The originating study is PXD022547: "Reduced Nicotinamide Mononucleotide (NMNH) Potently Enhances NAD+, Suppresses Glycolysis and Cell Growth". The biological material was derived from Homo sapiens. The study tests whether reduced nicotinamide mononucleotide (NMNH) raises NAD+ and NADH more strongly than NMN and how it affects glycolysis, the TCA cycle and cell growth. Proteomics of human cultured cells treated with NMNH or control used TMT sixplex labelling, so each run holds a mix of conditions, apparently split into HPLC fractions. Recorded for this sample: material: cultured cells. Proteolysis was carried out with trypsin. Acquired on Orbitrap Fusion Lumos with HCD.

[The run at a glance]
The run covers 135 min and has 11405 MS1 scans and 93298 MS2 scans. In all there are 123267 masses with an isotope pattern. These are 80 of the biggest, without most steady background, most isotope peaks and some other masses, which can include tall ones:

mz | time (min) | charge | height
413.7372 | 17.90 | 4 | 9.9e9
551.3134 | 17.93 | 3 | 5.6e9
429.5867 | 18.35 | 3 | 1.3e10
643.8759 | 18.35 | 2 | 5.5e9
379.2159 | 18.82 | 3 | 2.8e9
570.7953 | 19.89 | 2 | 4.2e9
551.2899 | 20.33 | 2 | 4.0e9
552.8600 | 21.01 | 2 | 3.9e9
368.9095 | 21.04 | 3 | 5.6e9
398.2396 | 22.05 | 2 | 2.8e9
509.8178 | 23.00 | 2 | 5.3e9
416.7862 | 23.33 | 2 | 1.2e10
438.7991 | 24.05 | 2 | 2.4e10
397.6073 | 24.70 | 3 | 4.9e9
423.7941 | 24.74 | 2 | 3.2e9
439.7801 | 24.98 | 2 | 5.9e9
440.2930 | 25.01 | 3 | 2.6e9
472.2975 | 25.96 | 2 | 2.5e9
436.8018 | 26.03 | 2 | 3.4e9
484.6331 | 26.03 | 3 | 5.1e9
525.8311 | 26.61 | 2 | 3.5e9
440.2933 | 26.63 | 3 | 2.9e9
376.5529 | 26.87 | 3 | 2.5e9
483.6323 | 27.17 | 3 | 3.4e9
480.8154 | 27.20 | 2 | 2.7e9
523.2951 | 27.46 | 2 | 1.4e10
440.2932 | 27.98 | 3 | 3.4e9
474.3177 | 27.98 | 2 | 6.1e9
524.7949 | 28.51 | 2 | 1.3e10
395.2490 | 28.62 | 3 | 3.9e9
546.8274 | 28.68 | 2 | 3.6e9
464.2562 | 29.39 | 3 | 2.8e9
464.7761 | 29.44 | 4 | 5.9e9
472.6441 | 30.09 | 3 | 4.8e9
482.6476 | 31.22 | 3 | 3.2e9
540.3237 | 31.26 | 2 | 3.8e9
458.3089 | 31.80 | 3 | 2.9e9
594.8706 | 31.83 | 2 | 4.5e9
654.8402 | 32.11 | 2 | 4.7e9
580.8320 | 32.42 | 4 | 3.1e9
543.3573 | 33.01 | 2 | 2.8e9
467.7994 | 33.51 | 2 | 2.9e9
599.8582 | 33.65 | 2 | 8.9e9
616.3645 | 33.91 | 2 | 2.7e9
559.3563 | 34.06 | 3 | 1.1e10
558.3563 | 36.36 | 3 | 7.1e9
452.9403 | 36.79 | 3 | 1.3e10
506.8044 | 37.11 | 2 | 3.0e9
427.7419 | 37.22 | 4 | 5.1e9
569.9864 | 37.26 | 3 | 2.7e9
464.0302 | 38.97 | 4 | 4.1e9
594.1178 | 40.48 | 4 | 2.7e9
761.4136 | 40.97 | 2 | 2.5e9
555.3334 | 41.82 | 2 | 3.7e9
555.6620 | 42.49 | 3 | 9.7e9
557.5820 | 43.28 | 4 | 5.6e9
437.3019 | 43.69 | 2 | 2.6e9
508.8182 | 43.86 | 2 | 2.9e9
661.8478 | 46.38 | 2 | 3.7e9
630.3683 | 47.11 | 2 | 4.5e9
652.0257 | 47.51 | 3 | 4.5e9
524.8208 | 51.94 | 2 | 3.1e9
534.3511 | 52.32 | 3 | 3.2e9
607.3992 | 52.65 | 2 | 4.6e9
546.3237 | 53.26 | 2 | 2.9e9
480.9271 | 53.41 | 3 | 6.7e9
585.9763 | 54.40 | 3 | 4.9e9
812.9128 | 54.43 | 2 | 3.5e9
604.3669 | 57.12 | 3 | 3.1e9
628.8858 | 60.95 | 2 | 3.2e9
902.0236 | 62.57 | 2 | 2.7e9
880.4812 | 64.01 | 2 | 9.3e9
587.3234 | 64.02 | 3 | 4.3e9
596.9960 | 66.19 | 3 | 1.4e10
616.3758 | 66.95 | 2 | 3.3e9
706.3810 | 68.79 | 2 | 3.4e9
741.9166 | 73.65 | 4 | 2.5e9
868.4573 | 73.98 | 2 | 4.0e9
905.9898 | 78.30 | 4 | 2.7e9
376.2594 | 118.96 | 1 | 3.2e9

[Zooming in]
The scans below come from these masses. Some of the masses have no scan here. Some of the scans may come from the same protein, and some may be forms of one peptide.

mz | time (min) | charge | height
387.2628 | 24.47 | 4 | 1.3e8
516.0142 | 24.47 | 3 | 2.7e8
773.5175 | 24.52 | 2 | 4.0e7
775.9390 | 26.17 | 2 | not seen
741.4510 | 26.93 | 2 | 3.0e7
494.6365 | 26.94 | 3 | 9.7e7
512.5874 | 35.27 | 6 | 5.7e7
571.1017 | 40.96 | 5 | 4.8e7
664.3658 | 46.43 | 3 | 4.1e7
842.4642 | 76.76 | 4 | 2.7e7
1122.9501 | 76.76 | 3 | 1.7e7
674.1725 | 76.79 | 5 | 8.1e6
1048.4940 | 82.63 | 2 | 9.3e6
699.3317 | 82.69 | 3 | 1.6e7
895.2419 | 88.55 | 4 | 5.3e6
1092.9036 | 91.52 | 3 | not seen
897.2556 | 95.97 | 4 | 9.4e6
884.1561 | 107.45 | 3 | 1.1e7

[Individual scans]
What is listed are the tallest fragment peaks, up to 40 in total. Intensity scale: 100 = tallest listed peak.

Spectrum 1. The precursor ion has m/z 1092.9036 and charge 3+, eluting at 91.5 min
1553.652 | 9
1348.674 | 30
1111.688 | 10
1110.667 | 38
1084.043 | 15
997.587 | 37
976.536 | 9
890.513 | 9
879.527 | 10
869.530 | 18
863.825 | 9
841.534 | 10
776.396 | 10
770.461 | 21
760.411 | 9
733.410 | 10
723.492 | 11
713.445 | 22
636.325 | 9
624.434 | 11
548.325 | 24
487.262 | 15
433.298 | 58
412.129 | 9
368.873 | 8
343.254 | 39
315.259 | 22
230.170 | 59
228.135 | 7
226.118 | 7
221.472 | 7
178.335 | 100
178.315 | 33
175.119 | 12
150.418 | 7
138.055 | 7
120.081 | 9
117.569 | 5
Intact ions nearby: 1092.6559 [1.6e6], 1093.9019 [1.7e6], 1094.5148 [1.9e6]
Assignments: 175.119 -> y1 | 487.262 -> y5 | 776.396 -> y8 | 1348.674 -> y14 | 713.445 -> b5 | 770.461 -> b6 | 869.530 -> b7 | 997.587 -> b8 | 1110.667 -> b9 | 841.534 -> a7 | 120.081 -> Imm-F | 230.170 -> cleaved tag
What it could be: {"(tmt)-VVLGDGVQLPPGDYSTTPGGTLFSTTPGGTR": 0.90}
From: Eukaryotic translation initiation factor 4E-binding protein 1 (EIF4EBP1, Q13541)

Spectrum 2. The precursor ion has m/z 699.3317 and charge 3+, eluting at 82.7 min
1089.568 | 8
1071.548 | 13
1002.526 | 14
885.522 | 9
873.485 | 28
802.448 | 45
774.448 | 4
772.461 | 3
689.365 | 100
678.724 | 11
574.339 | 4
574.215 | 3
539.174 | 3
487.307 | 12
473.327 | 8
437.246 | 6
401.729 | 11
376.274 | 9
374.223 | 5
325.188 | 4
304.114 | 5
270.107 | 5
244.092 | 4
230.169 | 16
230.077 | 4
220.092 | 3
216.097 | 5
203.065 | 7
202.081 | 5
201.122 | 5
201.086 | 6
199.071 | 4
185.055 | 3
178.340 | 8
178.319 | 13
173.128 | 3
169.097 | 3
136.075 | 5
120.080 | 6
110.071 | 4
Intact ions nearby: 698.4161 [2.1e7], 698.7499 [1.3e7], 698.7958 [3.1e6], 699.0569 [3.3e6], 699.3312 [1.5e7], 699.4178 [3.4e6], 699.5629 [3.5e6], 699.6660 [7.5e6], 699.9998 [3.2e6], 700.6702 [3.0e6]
Assignments: 220.092 -> y2 | 374.223 -> b2 | 487.307 -> b3 | 574.339 -> b4 | 689.365 -> b5 | 802.448 -> b6 | 873.485 -> b7 | 1002.526 -> b8 | 1089.568 -> b9 | 202.081 -> y2-H2O | 203.065 -> y2-NH3 | 304.114 -> y3-NH3 | 1071.548 -> b9-H2O | 173.128 -> int. LS-CO | 201.086 -> int. AE | 201.122 -> int. LS | 216.097 -> int. TN | 230.077 -> int. ND | 244.092 -> int. NE | 230.169 -> cleaved tag
What it could be: {"(tmt)-SGLSDLAESLTNDNETNS": 0.99}
From: THO complex subunit 1 (THOC1, Q96FV9)

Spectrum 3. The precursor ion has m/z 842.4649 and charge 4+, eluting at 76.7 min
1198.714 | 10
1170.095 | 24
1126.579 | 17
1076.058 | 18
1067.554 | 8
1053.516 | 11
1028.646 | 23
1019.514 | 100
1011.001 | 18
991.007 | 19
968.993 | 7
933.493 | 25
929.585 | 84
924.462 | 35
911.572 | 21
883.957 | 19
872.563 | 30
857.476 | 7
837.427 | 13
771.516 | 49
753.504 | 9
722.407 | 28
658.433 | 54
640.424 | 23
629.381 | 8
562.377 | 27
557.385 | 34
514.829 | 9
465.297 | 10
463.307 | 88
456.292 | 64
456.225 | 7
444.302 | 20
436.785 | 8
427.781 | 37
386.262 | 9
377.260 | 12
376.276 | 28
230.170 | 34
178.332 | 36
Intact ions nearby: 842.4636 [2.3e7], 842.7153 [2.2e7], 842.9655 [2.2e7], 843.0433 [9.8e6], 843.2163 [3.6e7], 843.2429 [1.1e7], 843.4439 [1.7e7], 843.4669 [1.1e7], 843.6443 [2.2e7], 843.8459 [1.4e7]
Assignments: 376.276 -> y1 | 463.307 -> y2 | 562.377 -> y3 | 722.407 -> y4 | 837.427 -> y5 | 924.462 -> y6 | 1053.516 -> y7 | 883.957 -> y11(2+) | 933.493 -> y12(2+) | 991.007 -> y13(2+) | 1019.514 -> y14(2+) | 1076.058 -> y15(2+) | 1126.579 -> y16(2+) | 1170.095 -> y17(2+) | 444.302 -> b2 | 557.385 -> b3 | 658.433 -> b4 | 771.516 -> b5 | 872.563 -> b6 | 929.585 -> b7 | 1028.646 -> b8 | 1011.001 -> y14-NH3(2+) | 1067.554 -> y15-NH3(2+) | 640.424 -> b4-H2O | 753.504 -> b5-H2O | 911.572 -> b7-H2O | 1198.714 -> b10-H2O | 629.381 -> int. GDVK(tmt) | 230.170 -> cleaved tag
What it could be: {"(tmt)-TILTLTGVSTLGDVK(tmt)NNQESDC(cam)VSK(tmt)": 0.99}
From: Glycerol-3-phosphate phosphatase (PGP, A6NDG6)

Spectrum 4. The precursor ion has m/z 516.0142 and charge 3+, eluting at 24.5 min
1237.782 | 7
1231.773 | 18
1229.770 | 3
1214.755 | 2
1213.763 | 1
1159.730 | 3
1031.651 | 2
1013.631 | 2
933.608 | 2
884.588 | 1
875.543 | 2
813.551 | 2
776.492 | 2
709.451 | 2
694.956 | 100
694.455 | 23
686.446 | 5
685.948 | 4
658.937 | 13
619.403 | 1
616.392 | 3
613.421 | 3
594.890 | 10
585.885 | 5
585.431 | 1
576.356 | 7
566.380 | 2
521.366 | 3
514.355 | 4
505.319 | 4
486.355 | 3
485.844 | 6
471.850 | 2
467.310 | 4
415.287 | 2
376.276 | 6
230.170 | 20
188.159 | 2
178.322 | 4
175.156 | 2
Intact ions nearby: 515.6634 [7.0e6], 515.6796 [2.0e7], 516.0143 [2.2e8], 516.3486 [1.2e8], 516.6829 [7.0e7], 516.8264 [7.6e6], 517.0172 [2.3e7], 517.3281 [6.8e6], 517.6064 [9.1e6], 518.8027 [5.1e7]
Assignments: 376.276 -> y1 | 505.319 -> y2 | 576.356 -> y3 | 933.608 -> y4 | 467.310 -> y4(2+) | 566.380 -> y6(2+) | 594.890 -> y7(2+) | 415.287 -> b2 | 514.355 -> b3 | 613.421 -> b4 | 485.844 -> b5(2+) | 521.366 -> b6(2+) | 585.885 -> b7(2+) | 585.431 -> a4 | 230.170 -> cleaved tag
What it could be: {"K(tmt)GVVK(tmt)AEK(tmt)": 0.75, "(tmt)-KGVVK(tmt)AEK(tmt)": 0.25}
The doubt is over which residue is modified.
From: High mobility group protein B1 (HMGB1, P09429) (or a close relative)

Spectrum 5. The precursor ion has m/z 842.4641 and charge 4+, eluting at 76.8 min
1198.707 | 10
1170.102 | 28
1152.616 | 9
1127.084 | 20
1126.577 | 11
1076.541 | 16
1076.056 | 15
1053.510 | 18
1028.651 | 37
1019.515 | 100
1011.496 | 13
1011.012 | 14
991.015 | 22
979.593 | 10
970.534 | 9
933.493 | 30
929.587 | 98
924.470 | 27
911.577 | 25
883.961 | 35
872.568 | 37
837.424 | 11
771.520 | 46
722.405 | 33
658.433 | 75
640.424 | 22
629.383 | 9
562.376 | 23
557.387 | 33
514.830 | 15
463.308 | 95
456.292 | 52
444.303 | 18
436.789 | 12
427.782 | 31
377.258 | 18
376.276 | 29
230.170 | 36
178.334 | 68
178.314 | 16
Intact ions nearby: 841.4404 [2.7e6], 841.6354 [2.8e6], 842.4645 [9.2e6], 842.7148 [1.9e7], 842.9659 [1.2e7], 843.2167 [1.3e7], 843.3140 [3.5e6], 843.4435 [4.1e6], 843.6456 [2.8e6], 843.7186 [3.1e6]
Same precursor as scan 3 and at about the same time. Shared peaks include scan 3's y7, y11(2+), y12(2+), y13(2+), y14(2+), y15(2+), y16(2+) and y17(2+).
Assignments: 376.276 -> y1 | 463.308 -> y2 | 562.376 -> y3 | 722.405 -> y4 | 837.424 -> y5 | 924.470 -> y6 | 1053.510 -> y7 | 883.961 -> y11(2+) | 933.493 -> y12(2+) | 991.015 -> y13(2+) | 1019.515 -> y14(2+) | 1076.056 -> y15(2+) | 1126.577 -> y16(2+) | 1170.102 -> y17(2+) | 444.303 -> b2 | 557.387 -> b3 | 658.433 -> b4 | 771.520 -> b5 | 872.568 -> b6 | 929.587 -> b7 | 1028.651 -> b8 | 979.593 -> b15(2+) | 1011.012 -> y14-NH3(2+) | 640.424 -> b4-H2O | 911.577 -> b7-H2O | 1198.707 -> b10-H2O | 629.383 -> int. GDVK(tmt) | 230.170 -> cleaved tag | 1127.084 -> y16(2+) M+1
What it could be: {"(tmt)-TILTLTGVSTLGDVK(tmt)NNQESDC(cam)VSK(tmt)": 0.99}
From: Glycerol-3-phosphate phosphatase (PGP, A6NDG6)

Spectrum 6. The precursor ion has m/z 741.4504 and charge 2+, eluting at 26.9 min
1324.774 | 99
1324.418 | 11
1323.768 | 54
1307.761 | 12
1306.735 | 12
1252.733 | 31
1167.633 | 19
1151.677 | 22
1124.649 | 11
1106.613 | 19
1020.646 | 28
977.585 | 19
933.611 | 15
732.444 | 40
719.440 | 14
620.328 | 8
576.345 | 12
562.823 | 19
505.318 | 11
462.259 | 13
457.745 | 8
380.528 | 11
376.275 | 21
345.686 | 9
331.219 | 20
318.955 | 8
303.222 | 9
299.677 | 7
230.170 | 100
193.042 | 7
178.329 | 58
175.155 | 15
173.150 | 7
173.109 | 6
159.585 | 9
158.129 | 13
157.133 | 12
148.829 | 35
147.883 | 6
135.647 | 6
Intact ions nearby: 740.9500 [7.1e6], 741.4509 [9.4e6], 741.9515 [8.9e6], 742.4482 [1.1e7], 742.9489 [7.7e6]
Assignments: 376.275 -> y1 | 505.318 -> y2 | 933.611 -> y4 | 1020.646 -> y5 | 1151.677 -> y6 | 576.345 -> y6(2+) | 331.219 -> b1 | 462.259 -> b2 | 620.328 -> b4 | 977.585 -> b5 | 1106.613 -> b6 | 303.222 -> a1 | 732.444 -> precursor-H2O(2+) | 230.170 -> cleaved tag
What it could be: {"(tmt)-TMSAK(tmt)EK(tmt)": 0.99}
From: High mobility group protein B1 (HMGB1, P09429) (or a close relative)

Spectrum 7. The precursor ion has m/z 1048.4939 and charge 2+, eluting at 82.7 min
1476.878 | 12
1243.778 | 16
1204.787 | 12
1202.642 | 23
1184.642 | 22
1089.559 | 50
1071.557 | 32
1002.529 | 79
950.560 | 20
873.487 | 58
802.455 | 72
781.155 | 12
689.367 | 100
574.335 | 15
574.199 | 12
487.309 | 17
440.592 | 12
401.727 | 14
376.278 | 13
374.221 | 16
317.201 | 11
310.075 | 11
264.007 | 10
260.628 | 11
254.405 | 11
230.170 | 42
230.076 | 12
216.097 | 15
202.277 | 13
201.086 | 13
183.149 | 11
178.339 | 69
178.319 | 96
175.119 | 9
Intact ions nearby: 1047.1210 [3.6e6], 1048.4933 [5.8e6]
The same neutral mass as scan 2, in a different charge state and at about the same time. The peaks in common include scan 2's b2, b3, b4, b5, b6, b7, b8 and b9.
Assignments: 317.201 -> b1 | 374.221 -> b2 | 487.309 -> b3 | 574.335 -> b4 | 689.367 -> b5 | 802.455 -> b6 | 873.487 -> b7 | 1002.529 -> b8 | 1089.559 -> b9 | 1202.642 -> b10 | 1071.557 -> b9-H2O | 1184.642 -> b10-H2O | 201.086 -> int. AE | 216.097 -> int. TN | 230.076 -> int. ND | 230.170 -> cleaved tag
What it could be: {"(tmt)-SGLSDLAESLTNDNETNS": 0.99}
From: THO complex subunit 1 (THOC1, Q96FV9)

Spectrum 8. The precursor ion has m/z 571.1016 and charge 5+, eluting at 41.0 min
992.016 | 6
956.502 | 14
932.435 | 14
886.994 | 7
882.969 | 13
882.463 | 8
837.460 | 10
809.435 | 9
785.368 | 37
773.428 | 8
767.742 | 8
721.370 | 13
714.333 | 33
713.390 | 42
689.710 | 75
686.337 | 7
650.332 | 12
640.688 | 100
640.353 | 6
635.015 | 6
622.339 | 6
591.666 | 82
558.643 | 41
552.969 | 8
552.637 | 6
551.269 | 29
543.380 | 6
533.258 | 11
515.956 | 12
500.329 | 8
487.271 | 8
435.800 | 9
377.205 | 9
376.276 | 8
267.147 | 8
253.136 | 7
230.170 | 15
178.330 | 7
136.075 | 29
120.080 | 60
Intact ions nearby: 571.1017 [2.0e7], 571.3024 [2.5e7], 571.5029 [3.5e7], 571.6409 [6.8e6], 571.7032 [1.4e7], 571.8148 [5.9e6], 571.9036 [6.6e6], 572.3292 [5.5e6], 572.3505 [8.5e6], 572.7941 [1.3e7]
Assignments: 376.276 -> y1 | 435.800 -> y3(2+) | 773.428 -> y8(2+) | 515.956 -> y8(3+) | 837.460 -> y9(2+) | 558.643 -> y9(3+) | 886.994 -> y10(2+) | 591.666 -> y10(3+) | 640.688 -> y11(3+) | 689.710 -> y12(3+) | 713.390 -> y13(3+) | 767.742 -> y14(3+) | 377.205 -> b1 | 551.269 -> b3 | 714.333 -> b4 | 785.368 -> b5 | 932.435 -> b6 | 487.271 -> b3-CH4SO | 533.258 -> b3-H2O | 650.332 -> b4-CH4SO | 721.370 -> b5-CH4SO | 686.337 -> a4 | 120.080 -> Imm-F | 136.075 -> Imm-Y | 230.170 -> cleaved tag
What it could be: {"(tmt)-M(ox)SSYAFFVQTC(cam)REEHK(tmt)K(tmt)": 0.99}
From: High mobility group protein B1 (HMGB1, P09429) (or a close relative)

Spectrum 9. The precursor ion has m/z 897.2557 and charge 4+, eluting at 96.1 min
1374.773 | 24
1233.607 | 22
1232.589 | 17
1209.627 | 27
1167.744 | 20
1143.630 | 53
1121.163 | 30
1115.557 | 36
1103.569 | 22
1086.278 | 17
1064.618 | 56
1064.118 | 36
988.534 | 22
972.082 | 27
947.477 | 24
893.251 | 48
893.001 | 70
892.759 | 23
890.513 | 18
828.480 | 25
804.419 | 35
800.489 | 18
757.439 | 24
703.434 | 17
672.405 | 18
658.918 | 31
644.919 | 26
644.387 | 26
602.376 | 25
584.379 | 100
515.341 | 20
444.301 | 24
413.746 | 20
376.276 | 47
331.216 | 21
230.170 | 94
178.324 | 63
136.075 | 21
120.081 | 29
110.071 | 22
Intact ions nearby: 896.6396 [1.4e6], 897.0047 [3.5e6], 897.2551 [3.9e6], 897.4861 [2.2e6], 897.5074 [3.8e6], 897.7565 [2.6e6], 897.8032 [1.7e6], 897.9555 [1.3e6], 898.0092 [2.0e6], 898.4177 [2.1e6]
Assignments: no assignments
What it could be: no reliable match

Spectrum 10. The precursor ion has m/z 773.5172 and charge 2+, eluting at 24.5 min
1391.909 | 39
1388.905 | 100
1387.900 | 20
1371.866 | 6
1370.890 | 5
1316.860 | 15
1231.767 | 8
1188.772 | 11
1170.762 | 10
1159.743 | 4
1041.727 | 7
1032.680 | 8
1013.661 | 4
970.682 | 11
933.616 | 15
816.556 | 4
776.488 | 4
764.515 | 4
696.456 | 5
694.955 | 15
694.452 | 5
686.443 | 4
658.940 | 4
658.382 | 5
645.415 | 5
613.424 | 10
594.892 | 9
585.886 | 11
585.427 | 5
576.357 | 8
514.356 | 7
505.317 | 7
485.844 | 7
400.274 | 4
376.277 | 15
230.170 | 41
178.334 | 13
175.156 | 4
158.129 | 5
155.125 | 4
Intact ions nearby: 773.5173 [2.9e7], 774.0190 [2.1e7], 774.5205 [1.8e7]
Assignments: 376.277 -> y1 | 505.317 -> y2 | 576.357 -> y3 | 933.616 -> y4 | 1032.680 -> y5 | 1188.772 -> y7 | 594.892 -> y7(2+) | 514.356 -> b3 | 613.424 -> b4 | 970.682 -> b5 | 485.844 -> b5(2+) | 1041.727 -> b6 | 1170.762 -> b7 | 585.886 -> b7(2+) | 585.427 -> a4 | 764.515 -> precursor-H2O(2+) | 230.170 -> cleaved tag
What it could be: {"(tmt)-KGVVK(tmt)AEK(tmt)": 0.70, "K(tmt)GVVK(tmt)AEK(tmt)": 0.15}
The doubt is over which residue is modified.
From: High mobility group protein B1 (HMGB1, P09429) (or a close relative)

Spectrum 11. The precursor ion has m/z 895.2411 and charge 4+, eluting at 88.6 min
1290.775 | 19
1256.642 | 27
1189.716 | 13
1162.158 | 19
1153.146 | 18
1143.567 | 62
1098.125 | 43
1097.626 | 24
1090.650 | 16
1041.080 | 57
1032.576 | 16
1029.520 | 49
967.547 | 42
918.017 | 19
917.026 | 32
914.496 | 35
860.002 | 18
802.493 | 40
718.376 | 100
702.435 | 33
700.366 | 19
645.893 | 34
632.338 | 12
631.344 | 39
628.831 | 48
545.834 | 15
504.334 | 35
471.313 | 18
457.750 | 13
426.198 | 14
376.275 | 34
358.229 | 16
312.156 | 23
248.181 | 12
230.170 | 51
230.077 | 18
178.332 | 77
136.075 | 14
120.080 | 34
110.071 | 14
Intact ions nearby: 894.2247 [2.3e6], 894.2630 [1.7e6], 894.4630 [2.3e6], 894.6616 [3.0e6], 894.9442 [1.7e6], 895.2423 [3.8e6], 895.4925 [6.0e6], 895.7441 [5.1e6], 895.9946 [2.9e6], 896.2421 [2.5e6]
Assignments: 376.275 -> y1 | 504.334 -> y2 | 1090.650 -> y5 | 545.834 -> y5(2+) | 1290.775 -> y7 | 645.893 -> y7(2+) | 702.435 -> y8(2+) | 802.493 -> y10(2+) | 860.002 -> y11(2+) | 917.026 -> y12(2+) | 967.547 -> y13(2+) | 1041.080 -> y14(2+) | 1097.626 -> y15(2+) | 358.229 -> b1 | 471.313 -> b2 | 631.344 -> b3 | 718.376 -> b4 | 914.496 -> b6 | 1029.520 -> b7 | 1143.567 -> b8 | 1256.642 -> b9 | 1032.576 -> y14-NH3(2+) | 1153.146 -> y16-NH3(2+) | 700.366 -> b4-H2O | 230.077 -> int. DN | 312.156 -> int. PVD | 426.198 -> int. PVDN | 120.080 -> Imm-F | 230.170 -> cleaved tag | 1098.125 -> y15(2+) M+1
What it could be: {"(tmt)-QLC(cam)SPVDNIQIFTNDSLLTVNK(tmt)DQK(tmt)": 0.99}
From: Ubiquitin carboxyl-terminal hydrolase 24 (USP24, Q9UPU5)

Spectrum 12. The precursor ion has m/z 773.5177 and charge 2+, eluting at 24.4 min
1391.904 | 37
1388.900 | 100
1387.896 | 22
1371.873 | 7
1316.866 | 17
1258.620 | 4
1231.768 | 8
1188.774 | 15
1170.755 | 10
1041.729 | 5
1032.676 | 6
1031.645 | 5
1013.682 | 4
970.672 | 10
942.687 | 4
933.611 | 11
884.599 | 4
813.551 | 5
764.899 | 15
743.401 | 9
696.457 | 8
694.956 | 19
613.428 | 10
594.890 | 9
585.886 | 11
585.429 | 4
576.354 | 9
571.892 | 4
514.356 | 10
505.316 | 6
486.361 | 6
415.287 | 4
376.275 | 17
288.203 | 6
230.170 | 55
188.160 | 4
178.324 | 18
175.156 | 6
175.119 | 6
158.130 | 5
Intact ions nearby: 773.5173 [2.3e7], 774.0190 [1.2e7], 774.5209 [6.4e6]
Assignments: 376.275 -> y1 | 505.316 -> y2 | 576.354 -> y3 | 933.611 -> y4 | 1032.676 -> y5 | 1188.774 -> y7 | 594.890 -> y7(2+) | 415.287 -> b2 | 514.356 -> b3 | 613.428 -> b4 | 970.672 -> b5 | 1041.729 -> b6 | 1170.755 -> b7 | 585.886 -> b7(2+) | 486.361 -> a3 | 585.429 -> a4 | 942.687 -> a5 | 230.170 -> cleaved tag
What it could be: {"(tmt)-KGVVK(tmt)AEK(tmt)": 0.85, "K(tmt)GVVK(tmt)AEK(tmt)": 0.10}
The doubt is over which residue is modified.
From: High mobility group protein B1 (HMGB1, P09429) (or a close relative)

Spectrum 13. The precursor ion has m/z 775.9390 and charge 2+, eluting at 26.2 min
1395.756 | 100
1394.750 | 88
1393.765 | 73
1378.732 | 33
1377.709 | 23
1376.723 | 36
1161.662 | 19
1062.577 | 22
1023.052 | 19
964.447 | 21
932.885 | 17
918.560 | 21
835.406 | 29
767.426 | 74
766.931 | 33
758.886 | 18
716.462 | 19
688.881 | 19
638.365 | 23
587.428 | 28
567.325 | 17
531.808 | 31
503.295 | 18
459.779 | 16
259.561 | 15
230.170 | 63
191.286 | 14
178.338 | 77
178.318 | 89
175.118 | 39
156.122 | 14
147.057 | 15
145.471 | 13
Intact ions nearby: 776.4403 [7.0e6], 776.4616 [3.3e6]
Assignments: 175.118 -> y1 | 835.406 -> y8 | 964.447 -> y9 | 587.428 -> b1 | 716.462 -> b2 | 918.560 -> b4 | 503.295 -> b5(2+) | 531.808 -> b6(2+) | 1161.662 -> b7 | 638.365 -> b8(2+) | 688.881 -> b9(2+) | 766.931 -> precursor-H2O(2+) | 767.426 -> precursor-NH3(2+) | 230.170 -> cleaved tag
What it could be: {"(tmt)-K(tmt)EMASGVNTR": 0.99}
From: V-type proton ATPase 116 kDa subunit a 1 (ATP6V0A1, Q93050)

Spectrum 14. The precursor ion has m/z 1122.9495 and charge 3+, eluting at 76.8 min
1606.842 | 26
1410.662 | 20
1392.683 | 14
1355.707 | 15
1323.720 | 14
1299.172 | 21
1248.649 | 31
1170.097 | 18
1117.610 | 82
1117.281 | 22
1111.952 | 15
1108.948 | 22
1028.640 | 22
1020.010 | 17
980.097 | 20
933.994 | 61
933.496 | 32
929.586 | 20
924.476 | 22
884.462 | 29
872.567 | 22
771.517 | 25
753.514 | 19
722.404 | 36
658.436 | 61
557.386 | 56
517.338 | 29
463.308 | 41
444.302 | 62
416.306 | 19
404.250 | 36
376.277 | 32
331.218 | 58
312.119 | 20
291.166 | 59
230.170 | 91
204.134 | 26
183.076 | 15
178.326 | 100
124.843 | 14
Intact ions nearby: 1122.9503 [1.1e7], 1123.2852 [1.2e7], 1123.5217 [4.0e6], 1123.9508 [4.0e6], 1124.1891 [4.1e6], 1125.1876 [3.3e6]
Same neutral mass as scan 5, at another charge and at about the same time. Shared peaks include that scan's b6, b7, y1, y2, y4, y6, y12(2+) and y17(2+).
Assignments: 376.277 -> y1 | 463.308 -> y2 | 722.404 -> y4 | 924.476 -> y6 | 933.496 -> y12(2+) | 1170.097 -> y17(2+) | 331.218 -> b1 | 444.302 -> b2 | 557.386 -> b3 | 658.436 -> b4 | 771.517 -> b5 | 872.567 -> b6 | 929.586 -> b7 | 753.514 -> b5-H2O | 416.306 -> a2 | 1117.281 -> precursor-NH3(3+) | 230.170 -> cleaved tag | 933.994 -> y12(2+) M+1 | 1117.610 -> precursor-NH3(3+) M+1
What it could be: {"(tmt)-TILTLTGVSTLGDVK(tmt)NNQESDC(cam)VSK(tmt)": 0.99}
From: Glycerol-3-phosphate phosphatase (PGP, A6NDG6)

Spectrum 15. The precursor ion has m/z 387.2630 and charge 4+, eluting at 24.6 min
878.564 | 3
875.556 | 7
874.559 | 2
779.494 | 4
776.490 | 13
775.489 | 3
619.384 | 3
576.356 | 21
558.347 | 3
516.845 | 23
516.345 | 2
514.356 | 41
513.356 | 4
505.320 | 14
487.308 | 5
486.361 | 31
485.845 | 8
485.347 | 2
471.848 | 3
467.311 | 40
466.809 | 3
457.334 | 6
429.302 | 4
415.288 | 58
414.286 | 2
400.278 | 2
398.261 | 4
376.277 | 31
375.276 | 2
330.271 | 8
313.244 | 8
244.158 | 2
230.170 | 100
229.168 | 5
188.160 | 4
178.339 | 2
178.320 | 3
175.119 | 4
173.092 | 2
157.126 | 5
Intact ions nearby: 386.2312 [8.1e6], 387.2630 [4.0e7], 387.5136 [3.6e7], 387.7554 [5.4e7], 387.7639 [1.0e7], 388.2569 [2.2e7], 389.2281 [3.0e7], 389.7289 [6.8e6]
The same neutral mass as scan 12, in a different charge state and at about the same time. A modification may sit on another residue here, which would move the fragments between the two sites. The peaks in common include scan 12's b2, b3, y1, y2 and y3.
Assignments: 376.277 -> y1 | 505.320 -> y2 | 576.356 -> y3 | 467.311 -> y4(2+) | 516.845 -> y5(2+) | 415.288 -> b2 | 514.356 -> b3 | 485.845 -> b5(2+) | 487.308 -> y2-H2O | 244.158 -> y2-H2O(2+) | 558.347 -> y3-H2O | 398.261 -> b2-NH3 | 330.271 -> a1 | 486.361 -> a3 | 429.302 -> int. K(tmt)A | 457.334 -> int. VK(tmt) | 230.170 -> cleaved tag
What it could be: {"K(tmt)GVVK(tmt)AEK(tmt)": 0.95}
From: High mobility group protein B1 (HMGB1, P09429) (or a close relative)

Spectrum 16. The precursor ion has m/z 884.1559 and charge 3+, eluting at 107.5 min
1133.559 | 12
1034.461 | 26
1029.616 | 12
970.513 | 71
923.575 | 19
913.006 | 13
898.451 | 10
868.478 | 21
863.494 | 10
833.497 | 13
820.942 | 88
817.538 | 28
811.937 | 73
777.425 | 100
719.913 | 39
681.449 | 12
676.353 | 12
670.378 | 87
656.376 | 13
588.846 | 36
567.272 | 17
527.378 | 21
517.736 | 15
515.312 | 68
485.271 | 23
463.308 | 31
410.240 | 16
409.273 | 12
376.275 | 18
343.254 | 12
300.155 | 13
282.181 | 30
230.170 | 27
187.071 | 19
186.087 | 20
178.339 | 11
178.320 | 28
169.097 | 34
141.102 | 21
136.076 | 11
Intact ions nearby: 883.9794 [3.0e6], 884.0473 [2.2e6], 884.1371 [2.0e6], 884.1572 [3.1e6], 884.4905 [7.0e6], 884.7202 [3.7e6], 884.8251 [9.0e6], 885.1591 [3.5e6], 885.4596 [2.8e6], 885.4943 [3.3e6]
Assignments: 485.271 -> y5 | 817.538 -> b3 | 409.273 -> b3(2+) | 1029.616 -> b5 | 515.312 -> b5(2+) | 588.846 -> b6(2+) | 670.378 -> b7(2+) | 719.913 -> b8(2+) | 777.425 -> b9(2+) | 820.942 -> b10(2+) | 913.006 -> b12(2+) | 970.513 -> b13(2+) | 186.087 -> y2-H2O | 187.071 -> y2-NH3 | 300.155 -> y3-NH3 | 811.937 -> b10-H2O(2+) | 868.478 -> b11-H2O(2+) | 141.102 -> int. PA-CO | 169.097 -> int. PA | 282.181 -> int. LPA | 410.240 -> int. PALQ | 136.076 -> Imm-Y | 230.170 -> cleaved tag
What it could be: {"(tmt)-K(tmt)MVPDFYVDSIADLLPALQG": 0.99}
From: Glycerol-3-phosphate phosphatase (PGP, A6NDG6)

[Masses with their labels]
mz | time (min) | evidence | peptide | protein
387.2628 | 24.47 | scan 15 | K(tmt)GVVK(tmt)AEK(tmt) | HMGB1 (or a close relative)
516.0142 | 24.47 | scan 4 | K(tmt)GVVK(tmt)AEK(tmt) (site uncertain) | HMGB1 (or a close relative)
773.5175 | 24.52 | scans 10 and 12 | (tmt)-KGVVK(tmt)AEK(tmt) (site uncertain) | HMGB1 (or a close relative)
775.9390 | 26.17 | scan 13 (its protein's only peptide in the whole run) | (tmt)-K(tmt)EMASGVNTR | ATP6V0A1 (rests on one peptide)
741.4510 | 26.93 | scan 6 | (tmt)-TMSAK(tmt)EK(tmt) | HMGB1 (or a close relative)
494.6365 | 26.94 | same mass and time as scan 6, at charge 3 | (tmt)-TMSAK(tmt)EK(tmt) | HMGB1 (or a close relative)
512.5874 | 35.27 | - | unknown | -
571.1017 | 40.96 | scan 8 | (tmt)-M(ox)SSYAFFVQTC(cam)REEHK(tmt)K(tmt) | HMGB1 (or a close relative)
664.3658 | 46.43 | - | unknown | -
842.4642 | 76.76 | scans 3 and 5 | (tmt)-TILTLTGVSTLGDVK(tmt)NNQESDC(cam)VSK(tmt) | PGP
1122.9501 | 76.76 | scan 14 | (tmt)-TILTLTGVSTLGDVK(tmt)NNQESDC(cam)VSK(tmt) | PGP
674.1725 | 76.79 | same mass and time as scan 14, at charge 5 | (tmt)-TILTLTGVSTLGDVK(tmt)NNQESDC(cam)VSK(tmt) | PGP
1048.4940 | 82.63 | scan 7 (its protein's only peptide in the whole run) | (tmt)-SGLSDLAESLTNDNETNS | THOC1 (rests on one peptide)
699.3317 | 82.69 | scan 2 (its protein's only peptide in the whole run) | (tmt)-SGLSDLAESLTNDNETNS | THOC1 (rests on one peptide)
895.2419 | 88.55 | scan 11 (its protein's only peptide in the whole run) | (tmt)-QLC(cam)SPVDNIQIFTNDSLLTVNK(tmt)DQK(tmt) | USP24 (rests on one peptide)
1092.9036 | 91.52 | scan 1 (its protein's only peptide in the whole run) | (tmt)-VVLGDGVQLPPGDYSTTPGGTLFSTTPGGTR | EIF4EBP1 (rests on one peptide)
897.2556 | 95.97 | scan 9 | unknown | -
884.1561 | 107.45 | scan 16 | (tmt)-K(tmt)MVPDFYVDSIADLLPALQG | PGP

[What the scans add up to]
- Scans 3, 5, 14 and 16: 2 peptides of Glycerol-3-phosphate phosphatase (PGP, A6NDG6). These scans cover residues 276-300 and 302-321 of its 321 residues.
- Scans 4, 6, 8, 10, 12 and 15: 3 peptides of High mobility group protein B1 (HMGB1, P09429). These scans cover residues 13-29, 51-57 and 173-180 of its 215 residues. Each could also come from a close relative.